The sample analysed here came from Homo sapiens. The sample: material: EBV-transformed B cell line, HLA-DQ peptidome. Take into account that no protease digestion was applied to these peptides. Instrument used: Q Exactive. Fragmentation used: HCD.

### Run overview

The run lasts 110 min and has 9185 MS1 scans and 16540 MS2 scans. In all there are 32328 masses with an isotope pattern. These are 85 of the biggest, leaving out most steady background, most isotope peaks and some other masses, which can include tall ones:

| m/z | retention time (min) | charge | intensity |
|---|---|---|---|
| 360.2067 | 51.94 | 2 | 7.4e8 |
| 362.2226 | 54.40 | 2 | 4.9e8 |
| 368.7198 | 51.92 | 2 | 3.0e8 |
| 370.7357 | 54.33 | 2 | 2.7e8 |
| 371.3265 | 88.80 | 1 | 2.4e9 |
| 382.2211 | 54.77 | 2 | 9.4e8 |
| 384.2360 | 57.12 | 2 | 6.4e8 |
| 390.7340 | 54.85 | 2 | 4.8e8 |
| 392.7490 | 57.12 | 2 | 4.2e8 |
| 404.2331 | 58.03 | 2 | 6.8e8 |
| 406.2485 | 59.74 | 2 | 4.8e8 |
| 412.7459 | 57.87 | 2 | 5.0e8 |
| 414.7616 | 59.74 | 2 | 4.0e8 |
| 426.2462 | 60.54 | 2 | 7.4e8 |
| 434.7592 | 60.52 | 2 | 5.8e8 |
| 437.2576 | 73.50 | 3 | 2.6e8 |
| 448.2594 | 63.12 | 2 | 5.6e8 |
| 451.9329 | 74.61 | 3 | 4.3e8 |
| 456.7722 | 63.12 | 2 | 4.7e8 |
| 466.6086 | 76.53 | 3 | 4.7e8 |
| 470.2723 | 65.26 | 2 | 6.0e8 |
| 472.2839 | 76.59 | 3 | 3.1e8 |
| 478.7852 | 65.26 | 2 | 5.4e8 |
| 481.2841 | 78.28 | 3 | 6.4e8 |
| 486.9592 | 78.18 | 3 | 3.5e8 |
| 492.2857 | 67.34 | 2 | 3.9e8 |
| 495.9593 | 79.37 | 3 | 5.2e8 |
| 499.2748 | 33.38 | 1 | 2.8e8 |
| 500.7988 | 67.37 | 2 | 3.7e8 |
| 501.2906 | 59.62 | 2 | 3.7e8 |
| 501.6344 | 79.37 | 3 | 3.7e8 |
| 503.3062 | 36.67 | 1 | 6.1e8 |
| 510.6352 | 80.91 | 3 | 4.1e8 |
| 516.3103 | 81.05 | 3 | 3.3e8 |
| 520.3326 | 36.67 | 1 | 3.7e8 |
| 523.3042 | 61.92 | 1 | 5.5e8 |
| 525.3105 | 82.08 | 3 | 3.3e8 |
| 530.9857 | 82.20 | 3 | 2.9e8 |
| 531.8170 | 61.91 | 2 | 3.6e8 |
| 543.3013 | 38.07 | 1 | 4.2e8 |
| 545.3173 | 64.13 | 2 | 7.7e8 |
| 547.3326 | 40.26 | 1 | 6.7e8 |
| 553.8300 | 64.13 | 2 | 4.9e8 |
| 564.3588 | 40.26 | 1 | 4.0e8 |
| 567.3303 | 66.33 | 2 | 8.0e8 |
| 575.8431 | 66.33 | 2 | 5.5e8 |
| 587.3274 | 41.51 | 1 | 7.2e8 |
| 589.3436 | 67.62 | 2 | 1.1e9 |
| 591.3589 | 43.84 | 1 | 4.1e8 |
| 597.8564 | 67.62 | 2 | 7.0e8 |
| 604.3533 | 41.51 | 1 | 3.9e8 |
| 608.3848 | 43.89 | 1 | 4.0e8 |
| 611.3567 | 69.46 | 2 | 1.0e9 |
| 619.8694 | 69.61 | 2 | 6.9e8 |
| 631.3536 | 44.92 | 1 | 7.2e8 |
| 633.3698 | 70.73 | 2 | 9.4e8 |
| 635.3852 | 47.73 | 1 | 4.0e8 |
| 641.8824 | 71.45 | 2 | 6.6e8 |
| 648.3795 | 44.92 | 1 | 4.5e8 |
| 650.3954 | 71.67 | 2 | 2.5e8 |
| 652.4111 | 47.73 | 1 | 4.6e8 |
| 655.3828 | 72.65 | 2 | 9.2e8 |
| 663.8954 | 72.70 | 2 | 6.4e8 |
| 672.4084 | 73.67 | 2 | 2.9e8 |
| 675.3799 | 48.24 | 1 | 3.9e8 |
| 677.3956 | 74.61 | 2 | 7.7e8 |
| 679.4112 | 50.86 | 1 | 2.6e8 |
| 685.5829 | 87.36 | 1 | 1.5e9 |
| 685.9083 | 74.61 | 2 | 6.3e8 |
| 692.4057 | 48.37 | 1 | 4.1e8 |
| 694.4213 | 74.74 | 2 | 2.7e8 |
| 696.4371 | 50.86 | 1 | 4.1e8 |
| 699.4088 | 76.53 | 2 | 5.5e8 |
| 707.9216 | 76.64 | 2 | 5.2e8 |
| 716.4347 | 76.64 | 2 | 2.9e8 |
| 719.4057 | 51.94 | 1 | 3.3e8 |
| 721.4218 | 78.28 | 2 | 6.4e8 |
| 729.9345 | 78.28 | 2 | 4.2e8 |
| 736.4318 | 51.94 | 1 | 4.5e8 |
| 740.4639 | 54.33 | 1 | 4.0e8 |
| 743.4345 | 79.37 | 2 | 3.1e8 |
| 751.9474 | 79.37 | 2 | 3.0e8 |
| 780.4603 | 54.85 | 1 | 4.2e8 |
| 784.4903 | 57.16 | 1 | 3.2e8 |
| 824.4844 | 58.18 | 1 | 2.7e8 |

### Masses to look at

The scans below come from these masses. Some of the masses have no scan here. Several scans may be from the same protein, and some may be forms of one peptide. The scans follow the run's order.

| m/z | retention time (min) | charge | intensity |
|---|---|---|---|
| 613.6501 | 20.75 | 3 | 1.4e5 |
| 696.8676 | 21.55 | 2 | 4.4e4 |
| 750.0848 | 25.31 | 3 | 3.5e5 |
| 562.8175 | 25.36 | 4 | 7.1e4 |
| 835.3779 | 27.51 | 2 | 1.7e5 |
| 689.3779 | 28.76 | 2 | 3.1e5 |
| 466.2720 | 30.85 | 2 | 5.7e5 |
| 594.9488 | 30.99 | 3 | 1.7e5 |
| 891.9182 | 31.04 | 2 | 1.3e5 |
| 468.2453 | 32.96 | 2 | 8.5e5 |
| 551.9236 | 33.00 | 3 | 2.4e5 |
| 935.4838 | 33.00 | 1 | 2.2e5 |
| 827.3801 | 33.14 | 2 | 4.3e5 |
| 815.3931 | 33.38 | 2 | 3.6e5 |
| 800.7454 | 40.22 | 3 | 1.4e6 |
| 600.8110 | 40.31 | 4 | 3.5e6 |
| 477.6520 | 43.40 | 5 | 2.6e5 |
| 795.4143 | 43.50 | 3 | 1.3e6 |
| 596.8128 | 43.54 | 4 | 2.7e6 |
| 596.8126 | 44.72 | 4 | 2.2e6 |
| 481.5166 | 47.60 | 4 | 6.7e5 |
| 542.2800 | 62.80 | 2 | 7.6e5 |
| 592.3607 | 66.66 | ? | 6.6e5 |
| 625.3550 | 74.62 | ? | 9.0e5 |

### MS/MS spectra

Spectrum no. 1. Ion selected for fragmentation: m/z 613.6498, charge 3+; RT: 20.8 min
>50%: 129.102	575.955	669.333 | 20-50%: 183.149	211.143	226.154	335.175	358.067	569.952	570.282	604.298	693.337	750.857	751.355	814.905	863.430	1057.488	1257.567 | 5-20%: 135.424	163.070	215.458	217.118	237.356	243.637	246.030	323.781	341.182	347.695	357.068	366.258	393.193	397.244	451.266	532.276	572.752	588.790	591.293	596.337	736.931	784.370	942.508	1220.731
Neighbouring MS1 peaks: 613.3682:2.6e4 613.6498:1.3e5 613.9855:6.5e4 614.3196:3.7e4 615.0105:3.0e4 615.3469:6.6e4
Leading candidate: LPKDKLSSADDHRVNSG, confident
Explained peaks: 163.070 is y2, 183.149 is a2, 211.143 is b2, 335.175 is y6^2, 341.182 is int PKD, 532.276 is y5, 572.752 is y11^2, 575.955 is y16^3, 669.333 is y6, 693.337 is y13^2, 750.857 is y14^2, 751.355 is y14^2 isotope, 784.370 is y7, 814.905 is y15^2, 863.430 is y16^2, 1257.567 is y12

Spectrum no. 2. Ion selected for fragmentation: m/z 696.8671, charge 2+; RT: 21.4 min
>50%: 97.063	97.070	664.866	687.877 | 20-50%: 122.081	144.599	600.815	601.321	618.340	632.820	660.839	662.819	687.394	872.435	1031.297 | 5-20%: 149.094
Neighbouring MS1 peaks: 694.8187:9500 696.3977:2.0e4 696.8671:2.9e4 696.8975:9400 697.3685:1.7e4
Leading candidate: NHRLPAAESLAVD, tentative
Explained peaks: 601.321 is b5-17, 618.340 is b5, 872.435 is y9

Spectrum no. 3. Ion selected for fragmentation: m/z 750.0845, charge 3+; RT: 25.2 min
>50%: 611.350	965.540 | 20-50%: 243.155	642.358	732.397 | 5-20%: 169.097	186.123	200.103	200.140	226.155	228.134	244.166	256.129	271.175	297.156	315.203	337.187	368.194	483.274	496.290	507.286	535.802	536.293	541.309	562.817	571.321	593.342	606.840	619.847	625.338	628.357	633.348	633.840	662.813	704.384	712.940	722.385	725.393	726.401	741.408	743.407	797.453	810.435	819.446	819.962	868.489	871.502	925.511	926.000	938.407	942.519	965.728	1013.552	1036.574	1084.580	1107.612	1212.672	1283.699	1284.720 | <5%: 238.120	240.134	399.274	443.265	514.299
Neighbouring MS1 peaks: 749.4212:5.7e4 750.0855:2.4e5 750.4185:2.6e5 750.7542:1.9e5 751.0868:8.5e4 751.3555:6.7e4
Leading candidate: AKAKDQTKAQAAAPASVPAQAPK, confident
Explained peaks: 169.097 is int AP, 200.103 is int AQ, 200.140 is b2, 226.155 is y2-18, 238.120 is int PAS-18, 240.134 is int AAP, 244.166 is y2, 256.129 is int PAS, 271.175 is b3, 297.156 is int PAQ, 315.203 is y3, 368.194 is int PAQA, 399.274 is b4, 443.265 is y4, 483.274 is y10^2, 496.290 is b5-18, 514.299 is b5, 535.802 is b10^2, 571.321 is b11^2, 606.840 is b12^2, 611.350 is y6, 625.338 is b6-17, 633.348 is b13-18^2, 633.840 is b13-17^2, 642.358 is b6, 725.393 is b7-18, 726.401 is b15^2, 743.407 is b7, 797.453 is y8, 819.446 is b17^2, 868.489 is y9, 871.502 is b8, 925.511 is b9-17, 965.540 is y10, 1036.574 is y11, 1107.612 is y12, 1212.672 is b12, 1283.699 is b13

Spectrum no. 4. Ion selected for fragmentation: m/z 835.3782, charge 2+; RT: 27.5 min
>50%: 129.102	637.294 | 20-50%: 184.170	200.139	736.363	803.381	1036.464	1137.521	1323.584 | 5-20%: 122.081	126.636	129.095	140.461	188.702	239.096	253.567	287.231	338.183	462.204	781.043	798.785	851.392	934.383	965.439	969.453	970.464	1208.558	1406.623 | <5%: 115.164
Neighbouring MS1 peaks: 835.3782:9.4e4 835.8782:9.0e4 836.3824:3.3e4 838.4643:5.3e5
Leading candidate: AKM[+15.9949]DATANDVPSDRY, confident
Explained peaks: 200.139 is b2, 338.183 is y2, 462.204 is b4, 637.294 is y5, 736.363 is y6, 803.381 is prec-64^2, 851.392 is y7, 934.383 is b9, 965.439 is y8, 1036.464 is y9, 1137.521 is y10, 1208.558 is y11, 1323.584 is y12, 1406.623 is y13-64

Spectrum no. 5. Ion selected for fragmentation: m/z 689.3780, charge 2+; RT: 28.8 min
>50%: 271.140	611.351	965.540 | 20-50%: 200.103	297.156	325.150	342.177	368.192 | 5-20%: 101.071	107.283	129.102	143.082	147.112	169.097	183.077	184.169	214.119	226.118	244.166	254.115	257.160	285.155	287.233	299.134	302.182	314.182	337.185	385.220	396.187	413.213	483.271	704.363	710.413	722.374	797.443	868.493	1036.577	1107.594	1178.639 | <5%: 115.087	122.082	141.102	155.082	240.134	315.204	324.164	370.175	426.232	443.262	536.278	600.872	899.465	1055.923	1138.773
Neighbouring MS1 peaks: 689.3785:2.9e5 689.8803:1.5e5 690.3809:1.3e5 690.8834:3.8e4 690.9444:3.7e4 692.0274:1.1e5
Against scan 3, the neutral mass is about 870.49 Da lighter. Shared peaks include that scan's y4, y6, y8, y9, y10, y10^2, y11 and y12. Moved by the same mass: that scan's b12 to 342.177 (b4 here), b13 to 413.213 (b5 here).
Leading candidate: AQAAAPASVPAQAPK, confident
Explained peaks: 101.071 is imm Q, 115.087 is int AA-28, 129.102 is y1-18, 141.102 is int AP-28, 143.082 is int AA, 147.112 is y1, 169.097 is int AP, 183.077 is b2-17, 200.103 is b2, 214.119 is int AAA, 240.134 is int AAP, 244.166 is y2, 254.115 is b3-17, 271.140 is b3, 297.156 is int PAQ, 314.182 is a4, 315.204 is y3, 324.164 is b4-18, 325.150 is b4-17, 342.177 is b4, 368.192 is int PAQA, 385.220 is a5, 396.187 is b5-17, 413.213 is b5, 426.232 is y4-17, 443.262 is y4, 483.271 is y10^2, 611.351 is y6, 710.413 is y7, 797.443 is y8, 868.493 is y9, 965.540 is y10, 1036.577 is y11, 1107.594 is y12, 1178.639 is y13

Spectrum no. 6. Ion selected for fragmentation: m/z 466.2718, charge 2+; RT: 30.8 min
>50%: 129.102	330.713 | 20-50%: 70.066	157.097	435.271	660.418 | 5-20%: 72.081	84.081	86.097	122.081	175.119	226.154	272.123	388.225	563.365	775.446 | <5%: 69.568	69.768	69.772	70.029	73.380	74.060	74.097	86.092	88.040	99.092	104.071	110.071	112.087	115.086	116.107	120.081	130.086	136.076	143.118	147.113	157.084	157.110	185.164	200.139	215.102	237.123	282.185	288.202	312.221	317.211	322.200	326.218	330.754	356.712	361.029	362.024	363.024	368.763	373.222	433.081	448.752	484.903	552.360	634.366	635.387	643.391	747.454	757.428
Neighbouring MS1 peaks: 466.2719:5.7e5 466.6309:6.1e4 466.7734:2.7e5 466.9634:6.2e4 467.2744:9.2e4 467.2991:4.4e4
Leading candidate: GVDPKFLR, confident
Explained peaks: 70.066 is imm P, 72.081 is imm V, 84.081 is imm K-17, 86.097 is imm L/I, 88.040 is imm D, 112.087 is imm R-17, 120.081 is imm F, 129.102 is a2, 157.097 is b2, 157.110 is y1-18, 175.119 is y1, 215.102 is int VD, 226.154 is int PK, 272.123 is b3, 282.185 is y4^2, 288.202 is y2, 322.200 is y5-17^2, 330.713 is y5^2, 373.222 is int PKF, 388.225 is y6^2, 435.271 is y3, 563.365 is y4, 643.391 is y5-17, 660.418 is y5, 757.428 is b7, 775.446 is y6

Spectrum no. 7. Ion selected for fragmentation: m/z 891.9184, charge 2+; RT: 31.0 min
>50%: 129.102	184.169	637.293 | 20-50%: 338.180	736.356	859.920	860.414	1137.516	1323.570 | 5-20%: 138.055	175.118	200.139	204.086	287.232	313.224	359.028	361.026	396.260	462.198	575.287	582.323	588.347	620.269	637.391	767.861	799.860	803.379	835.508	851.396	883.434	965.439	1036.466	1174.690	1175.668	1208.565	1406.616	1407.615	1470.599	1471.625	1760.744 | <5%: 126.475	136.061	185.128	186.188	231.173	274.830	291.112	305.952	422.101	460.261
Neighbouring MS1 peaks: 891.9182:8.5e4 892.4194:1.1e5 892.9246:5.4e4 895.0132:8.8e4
Relative to scan 4, the neutral mass is about 113.08 Da heavier. Shared peaks include scan 4's y5, y6, y7, y8, y9, y10, y11 and y12. Shifted by that mass: that scan's b2 to 313.224 (b3 here), b4 to 575.287 (b5 here).
Leading candidate: IAKM[+15.9949]DATANDVPSDRY, confident
Explained peaks: 185.128 is b2, 200.139 is int AK, 313.224 is b3, 338.180 is y2, 396.260 is b4-64, 460.261 is b4, 462.198 is int AKM[+15.9949]D, 575.287 is b5, 582.323 is b6-64, 620.269 is y5-17, 637.293 is y5, 736.356 is y6, 767.861 is y14-64^2, 799.860 is y14^2, 851.396 is y7, 859.920 is prec-64^2, 860.414 is prec-64^2 isotope, 965.439 is y8, 1036.466 is y9, 1137.516 is y10, 1208.565 is y11, 1323.570 is y12, 1406.616 is y13-64, 1407.615 is y13-64 isotope, 1470.599 is y13

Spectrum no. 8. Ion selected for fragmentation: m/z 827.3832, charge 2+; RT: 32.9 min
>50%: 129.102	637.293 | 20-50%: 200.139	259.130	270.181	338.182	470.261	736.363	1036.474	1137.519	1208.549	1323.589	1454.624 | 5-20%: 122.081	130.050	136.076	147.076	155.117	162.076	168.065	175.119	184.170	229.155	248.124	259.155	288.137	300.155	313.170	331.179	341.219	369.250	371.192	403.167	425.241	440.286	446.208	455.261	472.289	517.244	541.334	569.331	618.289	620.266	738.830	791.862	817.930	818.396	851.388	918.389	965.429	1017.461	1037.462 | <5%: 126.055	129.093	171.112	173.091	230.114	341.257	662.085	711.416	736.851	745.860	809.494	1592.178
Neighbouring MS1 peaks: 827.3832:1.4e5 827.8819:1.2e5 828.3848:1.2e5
Compared with scan 4, this peptide measures about 15.99 Da lighter. The peaks in common include that scan's y5, y6, y7, y8, y9, y10, y11 and y12. Moved by the same mass: that scan's b4 to 446.208, b9 to 918.389.
Leading candidate: AKMDATANDVPSDRY, confident
Explained peaks: 136.076 is imm Y, 173.091 is int AT, 200.139 is b2, 313.170 is b3-18, 331.179 is b3, 338.182 is y2, 446.208 is b4, 517.244 is b5, 618.289 is b6, 620.266 is y5-17, 637.293 is y5, 736.363 is y6, 736.851 is b14^2, 791.862 is y14^2, 851.388 is y7, 918.389 is b9, 965.429 is y8, 1017.461 is b10, 1036.474 is y9, 1137.519 is y10, 1208.549 is y11, 1323.589 is y12, 1454.624 is y13

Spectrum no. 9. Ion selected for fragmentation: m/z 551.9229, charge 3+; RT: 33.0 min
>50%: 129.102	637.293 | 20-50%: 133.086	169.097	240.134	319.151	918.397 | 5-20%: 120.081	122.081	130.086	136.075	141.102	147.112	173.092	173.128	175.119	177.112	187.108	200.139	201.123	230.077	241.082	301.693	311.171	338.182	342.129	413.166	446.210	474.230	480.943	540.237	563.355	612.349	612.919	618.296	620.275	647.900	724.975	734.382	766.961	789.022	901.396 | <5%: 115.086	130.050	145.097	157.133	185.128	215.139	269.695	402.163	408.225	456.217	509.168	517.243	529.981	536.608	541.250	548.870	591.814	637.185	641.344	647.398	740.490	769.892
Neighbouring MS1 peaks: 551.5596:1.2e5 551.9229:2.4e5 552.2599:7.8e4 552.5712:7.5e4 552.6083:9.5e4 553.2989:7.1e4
Same neutral mass as scan 8, in a different charge state and at about the same time. Shared peaks include scan 8's b2, b4, b5, b6, b9, y2 and y5.
Leading candidate: AKMDATANDVPSDRY, confident
Explained peaks: 136.075 is imm Y, 200.139 is b2, 319.151 is y5^2, 338.182 is y2, 402.163 is int TAND, 446.210 is b4, 456.217 is int PSDR, 517.243 is b5, 540.237 is y4, 618.296 is b6, 637.293 is y5, 918.397 is b9

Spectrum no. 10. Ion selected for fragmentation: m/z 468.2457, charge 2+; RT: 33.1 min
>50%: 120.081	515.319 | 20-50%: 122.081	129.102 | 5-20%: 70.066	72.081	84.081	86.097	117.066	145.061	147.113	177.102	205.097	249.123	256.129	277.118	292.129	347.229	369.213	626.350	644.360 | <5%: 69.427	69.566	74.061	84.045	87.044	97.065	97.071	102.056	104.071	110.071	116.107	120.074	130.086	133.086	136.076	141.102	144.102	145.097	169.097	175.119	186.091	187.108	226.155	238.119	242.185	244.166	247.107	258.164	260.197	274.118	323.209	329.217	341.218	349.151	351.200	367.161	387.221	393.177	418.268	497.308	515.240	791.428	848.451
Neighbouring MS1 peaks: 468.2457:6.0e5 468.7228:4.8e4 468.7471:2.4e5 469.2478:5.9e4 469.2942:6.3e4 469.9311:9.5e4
Leading candidate: SGFEPASLK, confident
Explained peaks: 70.066 is imm P, 84.045 is imm E-18, 84.081 is imm K-17, 86.097 is imm L/I, 102.056 is imm E, 117.066 is a2, 120.081 is imm F, 129.102 is y1-18, 130.086 is y1-17, 141.102 is int PA-28, 145.061 is b2, 147.113 is y1, 169.097 is int PA, 177.102 is int GF-28, 205.097 is int GF, 238.119 is int PAS-18, 242.185 is y2-18, 249.123 is int FE-28, 256.129 is int PAS, 258.164 is y5^2, 260.197 is y2, 274.118 is b3-18, 277.118 is int FE, 292.129 is b3, 329.217 is y3-18, 347.229 is y3, 369.213 is int PASL, 418.268 is y4, 497.308 is y5-18, 515.319 is y5, 626.350 is y6-18, 644.360 is y6, 791.428 is y7, 848.451 is y8

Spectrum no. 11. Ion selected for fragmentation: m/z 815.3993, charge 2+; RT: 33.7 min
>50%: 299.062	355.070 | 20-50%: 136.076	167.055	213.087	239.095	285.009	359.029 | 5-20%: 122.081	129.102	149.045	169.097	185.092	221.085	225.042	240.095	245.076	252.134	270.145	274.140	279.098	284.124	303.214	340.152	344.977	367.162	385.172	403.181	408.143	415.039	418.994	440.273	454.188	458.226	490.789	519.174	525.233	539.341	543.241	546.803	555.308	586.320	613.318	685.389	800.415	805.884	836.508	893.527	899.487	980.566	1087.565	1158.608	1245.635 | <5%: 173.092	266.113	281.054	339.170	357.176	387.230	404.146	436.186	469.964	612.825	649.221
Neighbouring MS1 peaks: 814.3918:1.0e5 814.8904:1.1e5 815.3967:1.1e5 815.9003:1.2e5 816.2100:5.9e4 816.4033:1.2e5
Leading candidate: DPATSASTVDVKPSPSA, confident
Explained peaks: 185.092 is a2, 213.087 is b2, 252.134 is int PAT-18, 266.113 is b3-18, 270.145 is int PAT, 274.140 is y3, 284.124 is b3, 357.176 is a4, 367.162 is b4-18, 385.172 is b4, 403.181 is int STVD, 458.226 is y5, 525.233 is b6-18, 543.241 is b6, 586.320 is y6, 685.389 is y7, 800.415 is y8, 899.487 is y9, 1087.565 is y11, 1158.608 is y12, 1245.635 is y13

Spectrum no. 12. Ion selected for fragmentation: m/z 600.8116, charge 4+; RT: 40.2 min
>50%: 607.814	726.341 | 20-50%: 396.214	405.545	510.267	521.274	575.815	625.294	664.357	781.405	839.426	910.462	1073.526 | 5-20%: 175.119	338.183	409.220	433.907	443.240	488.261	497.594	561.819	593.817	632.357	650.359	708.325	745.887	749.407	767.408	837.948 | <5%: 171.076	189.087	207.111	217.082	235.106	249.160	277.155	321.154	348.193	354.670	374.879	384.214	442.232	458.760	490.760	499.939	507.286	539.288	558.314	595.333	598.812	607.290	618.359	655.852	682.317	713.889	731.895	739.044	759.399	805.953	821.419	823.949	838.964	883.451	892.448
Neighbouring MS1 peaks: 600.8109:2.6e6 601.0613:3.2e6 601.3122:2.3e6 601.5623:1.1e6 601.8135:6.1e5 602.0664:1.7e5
Leading candidate: GKKRHEM[+15.9949]PPHIYAITDTAYR, confident
Explained peaks: 175.119 is y1, 189.087 is int TD-28, 207.111 is int YA-28, 217.082 is int TD, 235.106 is int YA, 249.160 is int IY-28, 277.155 is int IY, 321.154 is y2-17, 338.183 is y2, 348.193 is int IYA, 354.670 is y6-18^2, 405.545 is b10^3, 409.220 is y3, 442.232 is b7^2, 443.240 is b11^3, 490.760 is b8^2, 497.594 is b12^3, 510.267 is y4, 521.274 is b13^3, 539.288 is b9^2, 598.812 is b10-18^2, 607.290 is y5-18, 607.814 is b10^2, 625.294 is y5, 664.357 is b11^2, 708.325 is y6-18, 726.341 is y6, 739.044 is y18^3, 745.887 is b12^2, 781.405 is b13^2, 821.419 is y7-18, 837.948 is b14^2, 839.426 is y7, 883.451 is b7, 892.448 is y8-18, 910.462 is y8, 1073.526 is y9

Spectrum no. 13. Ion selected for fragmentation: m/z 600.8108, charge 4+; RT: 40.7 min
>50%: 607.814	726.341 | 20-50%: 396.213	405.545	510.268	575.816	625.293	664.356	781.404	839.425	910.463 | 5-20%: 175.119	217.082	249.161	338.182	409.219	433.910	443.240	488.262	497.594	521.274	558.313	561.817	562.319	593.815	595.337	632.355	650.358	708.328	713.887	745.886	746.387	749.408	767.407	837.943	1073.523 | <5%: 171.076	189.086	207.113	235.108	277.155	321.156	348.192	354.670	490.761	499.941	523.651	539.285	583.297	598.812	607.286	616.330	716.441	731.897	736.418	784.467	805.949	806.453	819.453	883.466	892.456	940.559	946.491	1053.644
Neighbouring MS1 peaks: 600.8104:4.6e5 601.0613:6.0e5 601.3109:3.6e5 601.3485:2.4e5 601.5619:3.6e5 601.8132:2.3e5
Same precursor as scan 12. Recurring here: that scan's y2, y3, y4, y5, y6, y7, y8 and y9.
Leading candidate: GKKRHEM[+15.9949]PPHIYAITDTAYR, confident
Explained peaks: 175.119 is y1, 189.086 is int TD-28, 207.113 is int YA-28, 217.082 is int TD, 235.108 is int YA, 249.161 is int IY-28, 277.155 is int IY, 321.156 is y2-17, 338.182 is y2, 348.192 is int IYA, 354.670 is y6-18^2, 405.545 is b10^3, 409.219 is y3, 443.240 is b11^3, 490.761 is b8^2, 497.594 is b12^3, 510.268 is y4, 521.274 is b13^3, 539.285 is b9^2, 593.815 is y10^2, 598.812 is b10-18^2, 607.286 is y5-18, 607.814 is b10^2, 625.293 is y5, 664.356 is b11^2, 708.328 is y6-18, 726.341 is y6, 736.418 is b6, 745.886 is b12^2, 746.387 is b12^2 isotope, 781.404 is b13^2, 819.453 is b7-64, 837.943 is b14^2, 839.425 is y7, 892.456 is y8-18, 910.463 is y8, 1073.523 is y9

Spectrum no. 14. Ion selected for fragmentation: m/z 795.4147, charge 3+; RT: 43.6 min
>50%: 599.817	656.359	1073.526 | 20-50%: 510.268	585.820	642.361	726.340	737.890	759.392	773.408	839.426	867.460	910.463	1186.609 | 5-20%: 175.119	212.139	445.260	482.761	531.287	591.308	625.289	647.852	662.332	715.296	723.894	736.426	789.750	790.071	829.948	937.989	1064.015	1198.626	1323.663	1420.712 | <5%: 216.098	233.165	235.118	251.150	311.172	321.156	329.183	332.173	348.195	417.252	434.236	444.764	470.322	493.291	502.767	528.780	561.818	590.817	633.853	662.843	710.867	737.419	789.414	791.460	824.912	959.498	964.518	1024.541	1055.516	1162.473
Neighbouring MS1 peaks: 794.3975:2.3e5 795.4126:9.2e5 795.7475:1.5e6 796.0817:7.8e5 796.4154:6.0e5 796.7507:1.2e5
Relative to scan 13, this peptide measures about 15.99 Da lighter. Shared peaks include scan 13's b6, y1, y4, y5, y6, y7, y8 and y9. Moved by the same mass, divided by the ion's charge: scan 13's b8^2 to 482.761, b9^2 to 531.287, b10^2 to 599.817, b11^2 to 656.359, b12^2 to 737.890.
Leading candidate: GKKRHEMPPHIYAITDTAYR, confident
Explained peaks: 175.119 is y1, 235.118 is int PH, 251.150 is int HI, 321.156 is y2-17, 332.173 is int PPH, 434.236 is b7^2, 470.322 is b4, 482.761 is b8^2, 510.268 is y4, 531.287 is b9^2, 590.817 is b10-18^2, 591.308 is b10-17^2, 599.817 is b10^2, 625.289 is y5, 647.852 is b11-17^2, 656.359 is b11^2, 662.332 is y11^2, 710.867 is y12^2, 726.340 is y6, 736.426 is b6, 737.890 is b12^2, 759.392 is y13^2, 773.408 is b13^2, 789.414 is prec-18^3, 789.750 is prec-18^3 isotope, 824.912 is y14^2, 829.948 is b14^2, 839.426 is y7, 867.460 is b7, 910.463 is y8, 937.989 is b16^2, 964.518 is b8, 1055.516 is y9-18, 1073.526 is y9, 1186.609 is y10, 1198.626 is b10, 1323.663 is y11, 1420.712 is y12

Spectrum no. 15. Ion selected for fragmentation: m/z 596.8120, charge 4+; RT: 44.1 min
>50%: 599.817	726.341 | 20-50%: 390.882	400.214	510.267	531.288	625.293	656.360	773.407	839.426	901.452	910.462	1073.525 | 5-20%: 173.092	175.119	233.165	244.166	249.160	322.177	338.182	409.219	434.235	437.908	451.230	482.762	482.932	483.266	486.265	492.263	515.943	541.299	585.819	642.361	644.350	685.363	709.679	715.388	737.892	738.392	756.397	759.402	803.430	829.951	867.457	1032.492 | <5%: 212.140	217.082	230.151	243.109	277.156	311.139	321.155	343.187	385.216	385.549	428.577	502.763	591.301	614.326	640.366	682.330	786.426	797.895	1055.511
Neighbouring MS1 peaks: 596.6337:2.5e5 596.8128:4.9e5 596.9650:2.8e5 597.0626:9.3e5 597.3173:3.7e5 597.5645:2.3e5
The same neutral mass as scan 14, at another charge and at about the same time. Shared peaks include that scan's b14^2, y1, y4, y5, y6, y7, y8 and y9.
Leading candidate: GKKRHEMPPHIYAITDTAYR, confident
Explained peaks: 173.092 is int TA, 175.119 is y1, 217.082 is int TD, 249.160 is int IY-28, 277.156 is int IY, 321.155 is y2-17, 322.177 is b8^3, 338.182 is y2, 400.214 is b10^3, 409.219 is y3, 434.235 is b7^2, 437.908 is b11^3, 482.762 is b8^2, 483.266 is b8^2 isotope, 492.263 is b12^3, 510.267 is y4, 515.943 is b13^3, 531.288 is b9^2, 591.301 is b10-17^2, 599.817 is b10^2, 625.293 is y5, 656.360 is b11^2, 726.341 is y6, 737.892 is b12^2, 738.392 is b12^2 isotope, 773.407 is b13^2, 829.951 is b14^2, 839.426 is y7, 867.457 is b7, 910.462 is y8, 1055.511 is y9-18, 1073.525 is y9

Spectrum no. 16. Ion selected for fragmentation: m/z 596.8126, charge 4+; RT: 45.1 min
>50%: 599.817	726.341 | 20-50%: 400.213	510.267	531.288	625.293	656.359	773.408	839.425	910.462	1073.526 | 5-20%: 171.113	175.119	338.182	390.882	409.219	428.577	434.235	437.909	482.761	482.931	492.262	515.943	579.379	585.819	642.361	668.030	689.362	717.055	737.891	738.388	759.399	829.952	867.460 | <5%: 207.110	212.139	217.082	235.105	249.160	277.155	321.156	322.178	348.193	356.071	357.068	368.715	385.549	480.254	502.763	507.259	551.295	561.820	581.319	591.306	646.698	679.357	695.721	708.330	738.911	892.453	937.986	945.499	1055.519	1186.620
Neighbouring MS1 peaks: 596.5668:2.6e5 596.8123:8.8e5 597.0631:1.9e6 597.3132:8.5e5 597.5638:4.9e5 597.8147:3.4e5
The same neutral mass as scan 14, at another charge. Recurring here: that scan's y1, y4, y5, y6, y7, y8, y9 and y10.
Leading candidate: GKKRHEMPPHIYAITDTAYR, confident
Explained peaks: 175.119 is y1, 217.082 is int TD, 249.160 is int IY-28, 277.155 is int IY, 321.156 is y2-17, 322.178 is b8^3, 338.182 is y2, 348.193 is int IYA, 368.715 is b6^2, 400.213 is b10^3, 409.219 is y3, 434.235 is b7^2, 437.909 is b11^3, 482.761 is b8^2, 492.262 is b12^3, 510.267 is y4, 515.943 is b13^3, 531.288 is b9^2, 591.306 is b10-17^2, 599.817 is b10^2, 625.293 is y5, 656.359 is b11^2, 679.357 is int PPHIYA, 708.330 is y6-18, 726.341 is y6, 737.891 is b12^2, 738.388 is b12^2 isotope, 773.408 is b13^2, 829.952 is b14^2, 839.425 is y7, 867.460 is b7, 892.453 is y8-18, 910.462 is y8, 937.986 is b16^2, 1055.519 is y9-18, 1073.526 is y9, 1186.620 is y10

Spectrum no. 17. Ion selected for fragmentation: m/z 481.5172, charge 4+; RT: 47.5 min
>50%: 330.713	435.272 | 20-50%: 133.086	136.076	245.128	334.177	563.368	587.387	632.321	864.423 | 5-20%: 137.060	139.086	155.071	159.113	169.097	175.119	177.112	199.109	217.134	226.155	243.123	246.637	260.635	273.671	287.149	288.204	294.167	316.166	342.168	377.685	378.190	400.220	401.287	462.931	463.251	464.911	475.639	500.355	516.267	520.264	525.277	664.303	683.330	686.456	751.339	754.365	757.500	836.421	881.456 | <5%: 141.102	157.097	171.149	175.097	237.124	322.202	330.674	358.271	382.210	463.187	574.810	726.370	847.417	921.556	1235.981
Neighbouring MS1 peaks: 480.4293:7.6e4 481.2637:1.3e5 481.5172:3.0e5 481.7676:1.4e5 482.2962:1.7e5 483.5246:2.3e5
Relative to scan 6, this peptide measures about 991.51 Da heavier. Recurring here: that scan's y1, y2, y3, y4 and y5^2.
Leading candidate: SQRYESLKGVDPKFLR, confident
Explained peaks: 136.076 is imm Y, 157.097 is int GV, 175.119 is y1, 226.155 is int PK, 273.671 is y4-17^2, 288.204 is y2, 322.202 is y5-17^2, 330.713 is y5^2, 400.220 is int KGVD, 435.272 is y3, 516.267 is b9-18^2, 525.277 is b9^2, 563.368 is y4, 574.810 is b10^2, 632.321 is b11^2, 664.303 is b5, 751.339 is b6, 864.423 is b7

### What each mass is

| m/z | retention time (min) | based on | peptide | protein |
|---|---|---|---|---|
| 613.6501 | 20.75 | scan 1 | LPKDKLSSADDHRVNSG | HSPA13 |
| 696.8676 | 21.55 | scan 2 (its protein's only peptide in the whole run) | NHRLPAAESLAVD (uncertain) | LRP2, if the peptide is right (rests on one peptide) |
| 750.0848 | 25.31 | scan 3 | AKAKDQTKAQAAAPASVPAQAPK | RPL29 |
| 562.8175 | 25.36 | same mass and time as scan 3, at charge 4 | AKAKDQTKAQAAAPASVPAQAPK | RPL29 |
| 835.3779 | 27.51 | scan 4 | AKM[+15.9949]DATANDVPSDRY | PDIA4 |
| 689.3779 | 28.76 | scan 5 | AQAAAPASVPAQAPK | RPL29 |
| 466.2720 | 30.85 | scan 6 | GVDPKFLR | RPL29 |
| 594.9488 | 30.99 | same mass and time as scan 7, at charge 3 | IAKM[+15.9949]DATANDVPSDRY | PDIA4 |
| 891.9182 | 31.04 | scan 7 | IAKM[+15.9949]DATANDVPSDRY | PDIA4 |
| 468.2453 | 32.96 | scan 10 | SGFEPASLK | MYH9 |
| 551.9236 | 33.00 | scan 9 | AKMDATANDVPSDRY | PDIA4 |
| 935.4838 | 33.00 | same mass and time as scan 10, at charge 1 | SGFEPASLK | MYH9 |
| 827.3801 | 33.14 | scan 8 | AKMDATANDVPSDRY | PDIA4 |
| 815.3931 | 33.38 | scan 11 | DPATSASTVDVKPSPSA | TAX1BP1 |
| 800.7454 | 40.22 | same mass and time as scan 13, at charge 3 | GKKRHEM[+15.9949]PPHIYAITDTAYR | MYH9 |
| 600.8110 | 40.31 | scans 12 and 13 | GKKRHEM[+15.9949]PPHIYAITDTAYR | MYH9 |
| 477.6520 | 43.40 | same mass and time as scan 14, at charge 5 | GKKRHEMPPHIYAITDTAYR | MYH9 |
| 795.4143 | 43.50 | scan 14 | GKKRHEMPPHIYAITDTAYR | MYH9 |
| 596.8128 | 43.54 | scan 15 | GKKRHEMPPHIYAITDTAYR | MYH9 |
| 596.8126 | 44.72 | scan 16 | GKKRHEMPPHIYAITDTAYR | MYH9 |
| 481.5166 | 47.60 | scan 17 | SQRYESLKGVDPKFLR | RPL29 |
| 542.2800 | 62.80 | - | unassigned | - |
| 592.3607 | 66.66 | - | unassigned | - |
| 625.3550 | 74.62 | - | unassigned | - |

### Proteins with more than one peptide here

- Scans 3, 5, 6 and 17: 4 peptides of Large ribosomal subunit protein eL29 (RPL29, P47914). These scans cover residues 26-41 and 127-149 of its 159 residues.
- Scans 4, 7, 8 and 9: 2 peptides of Protein disulfide-isomerase A4 (PDIA4, P13667). These scans cover residues 580-595 of its 645 residues.
- Scans 10, 12, 13, 14, 15 and 16: 2 peptides of Myosin-9 (MYH9, P35579). These scans cover residues 39-47 and 140-159 of its 1960 residues.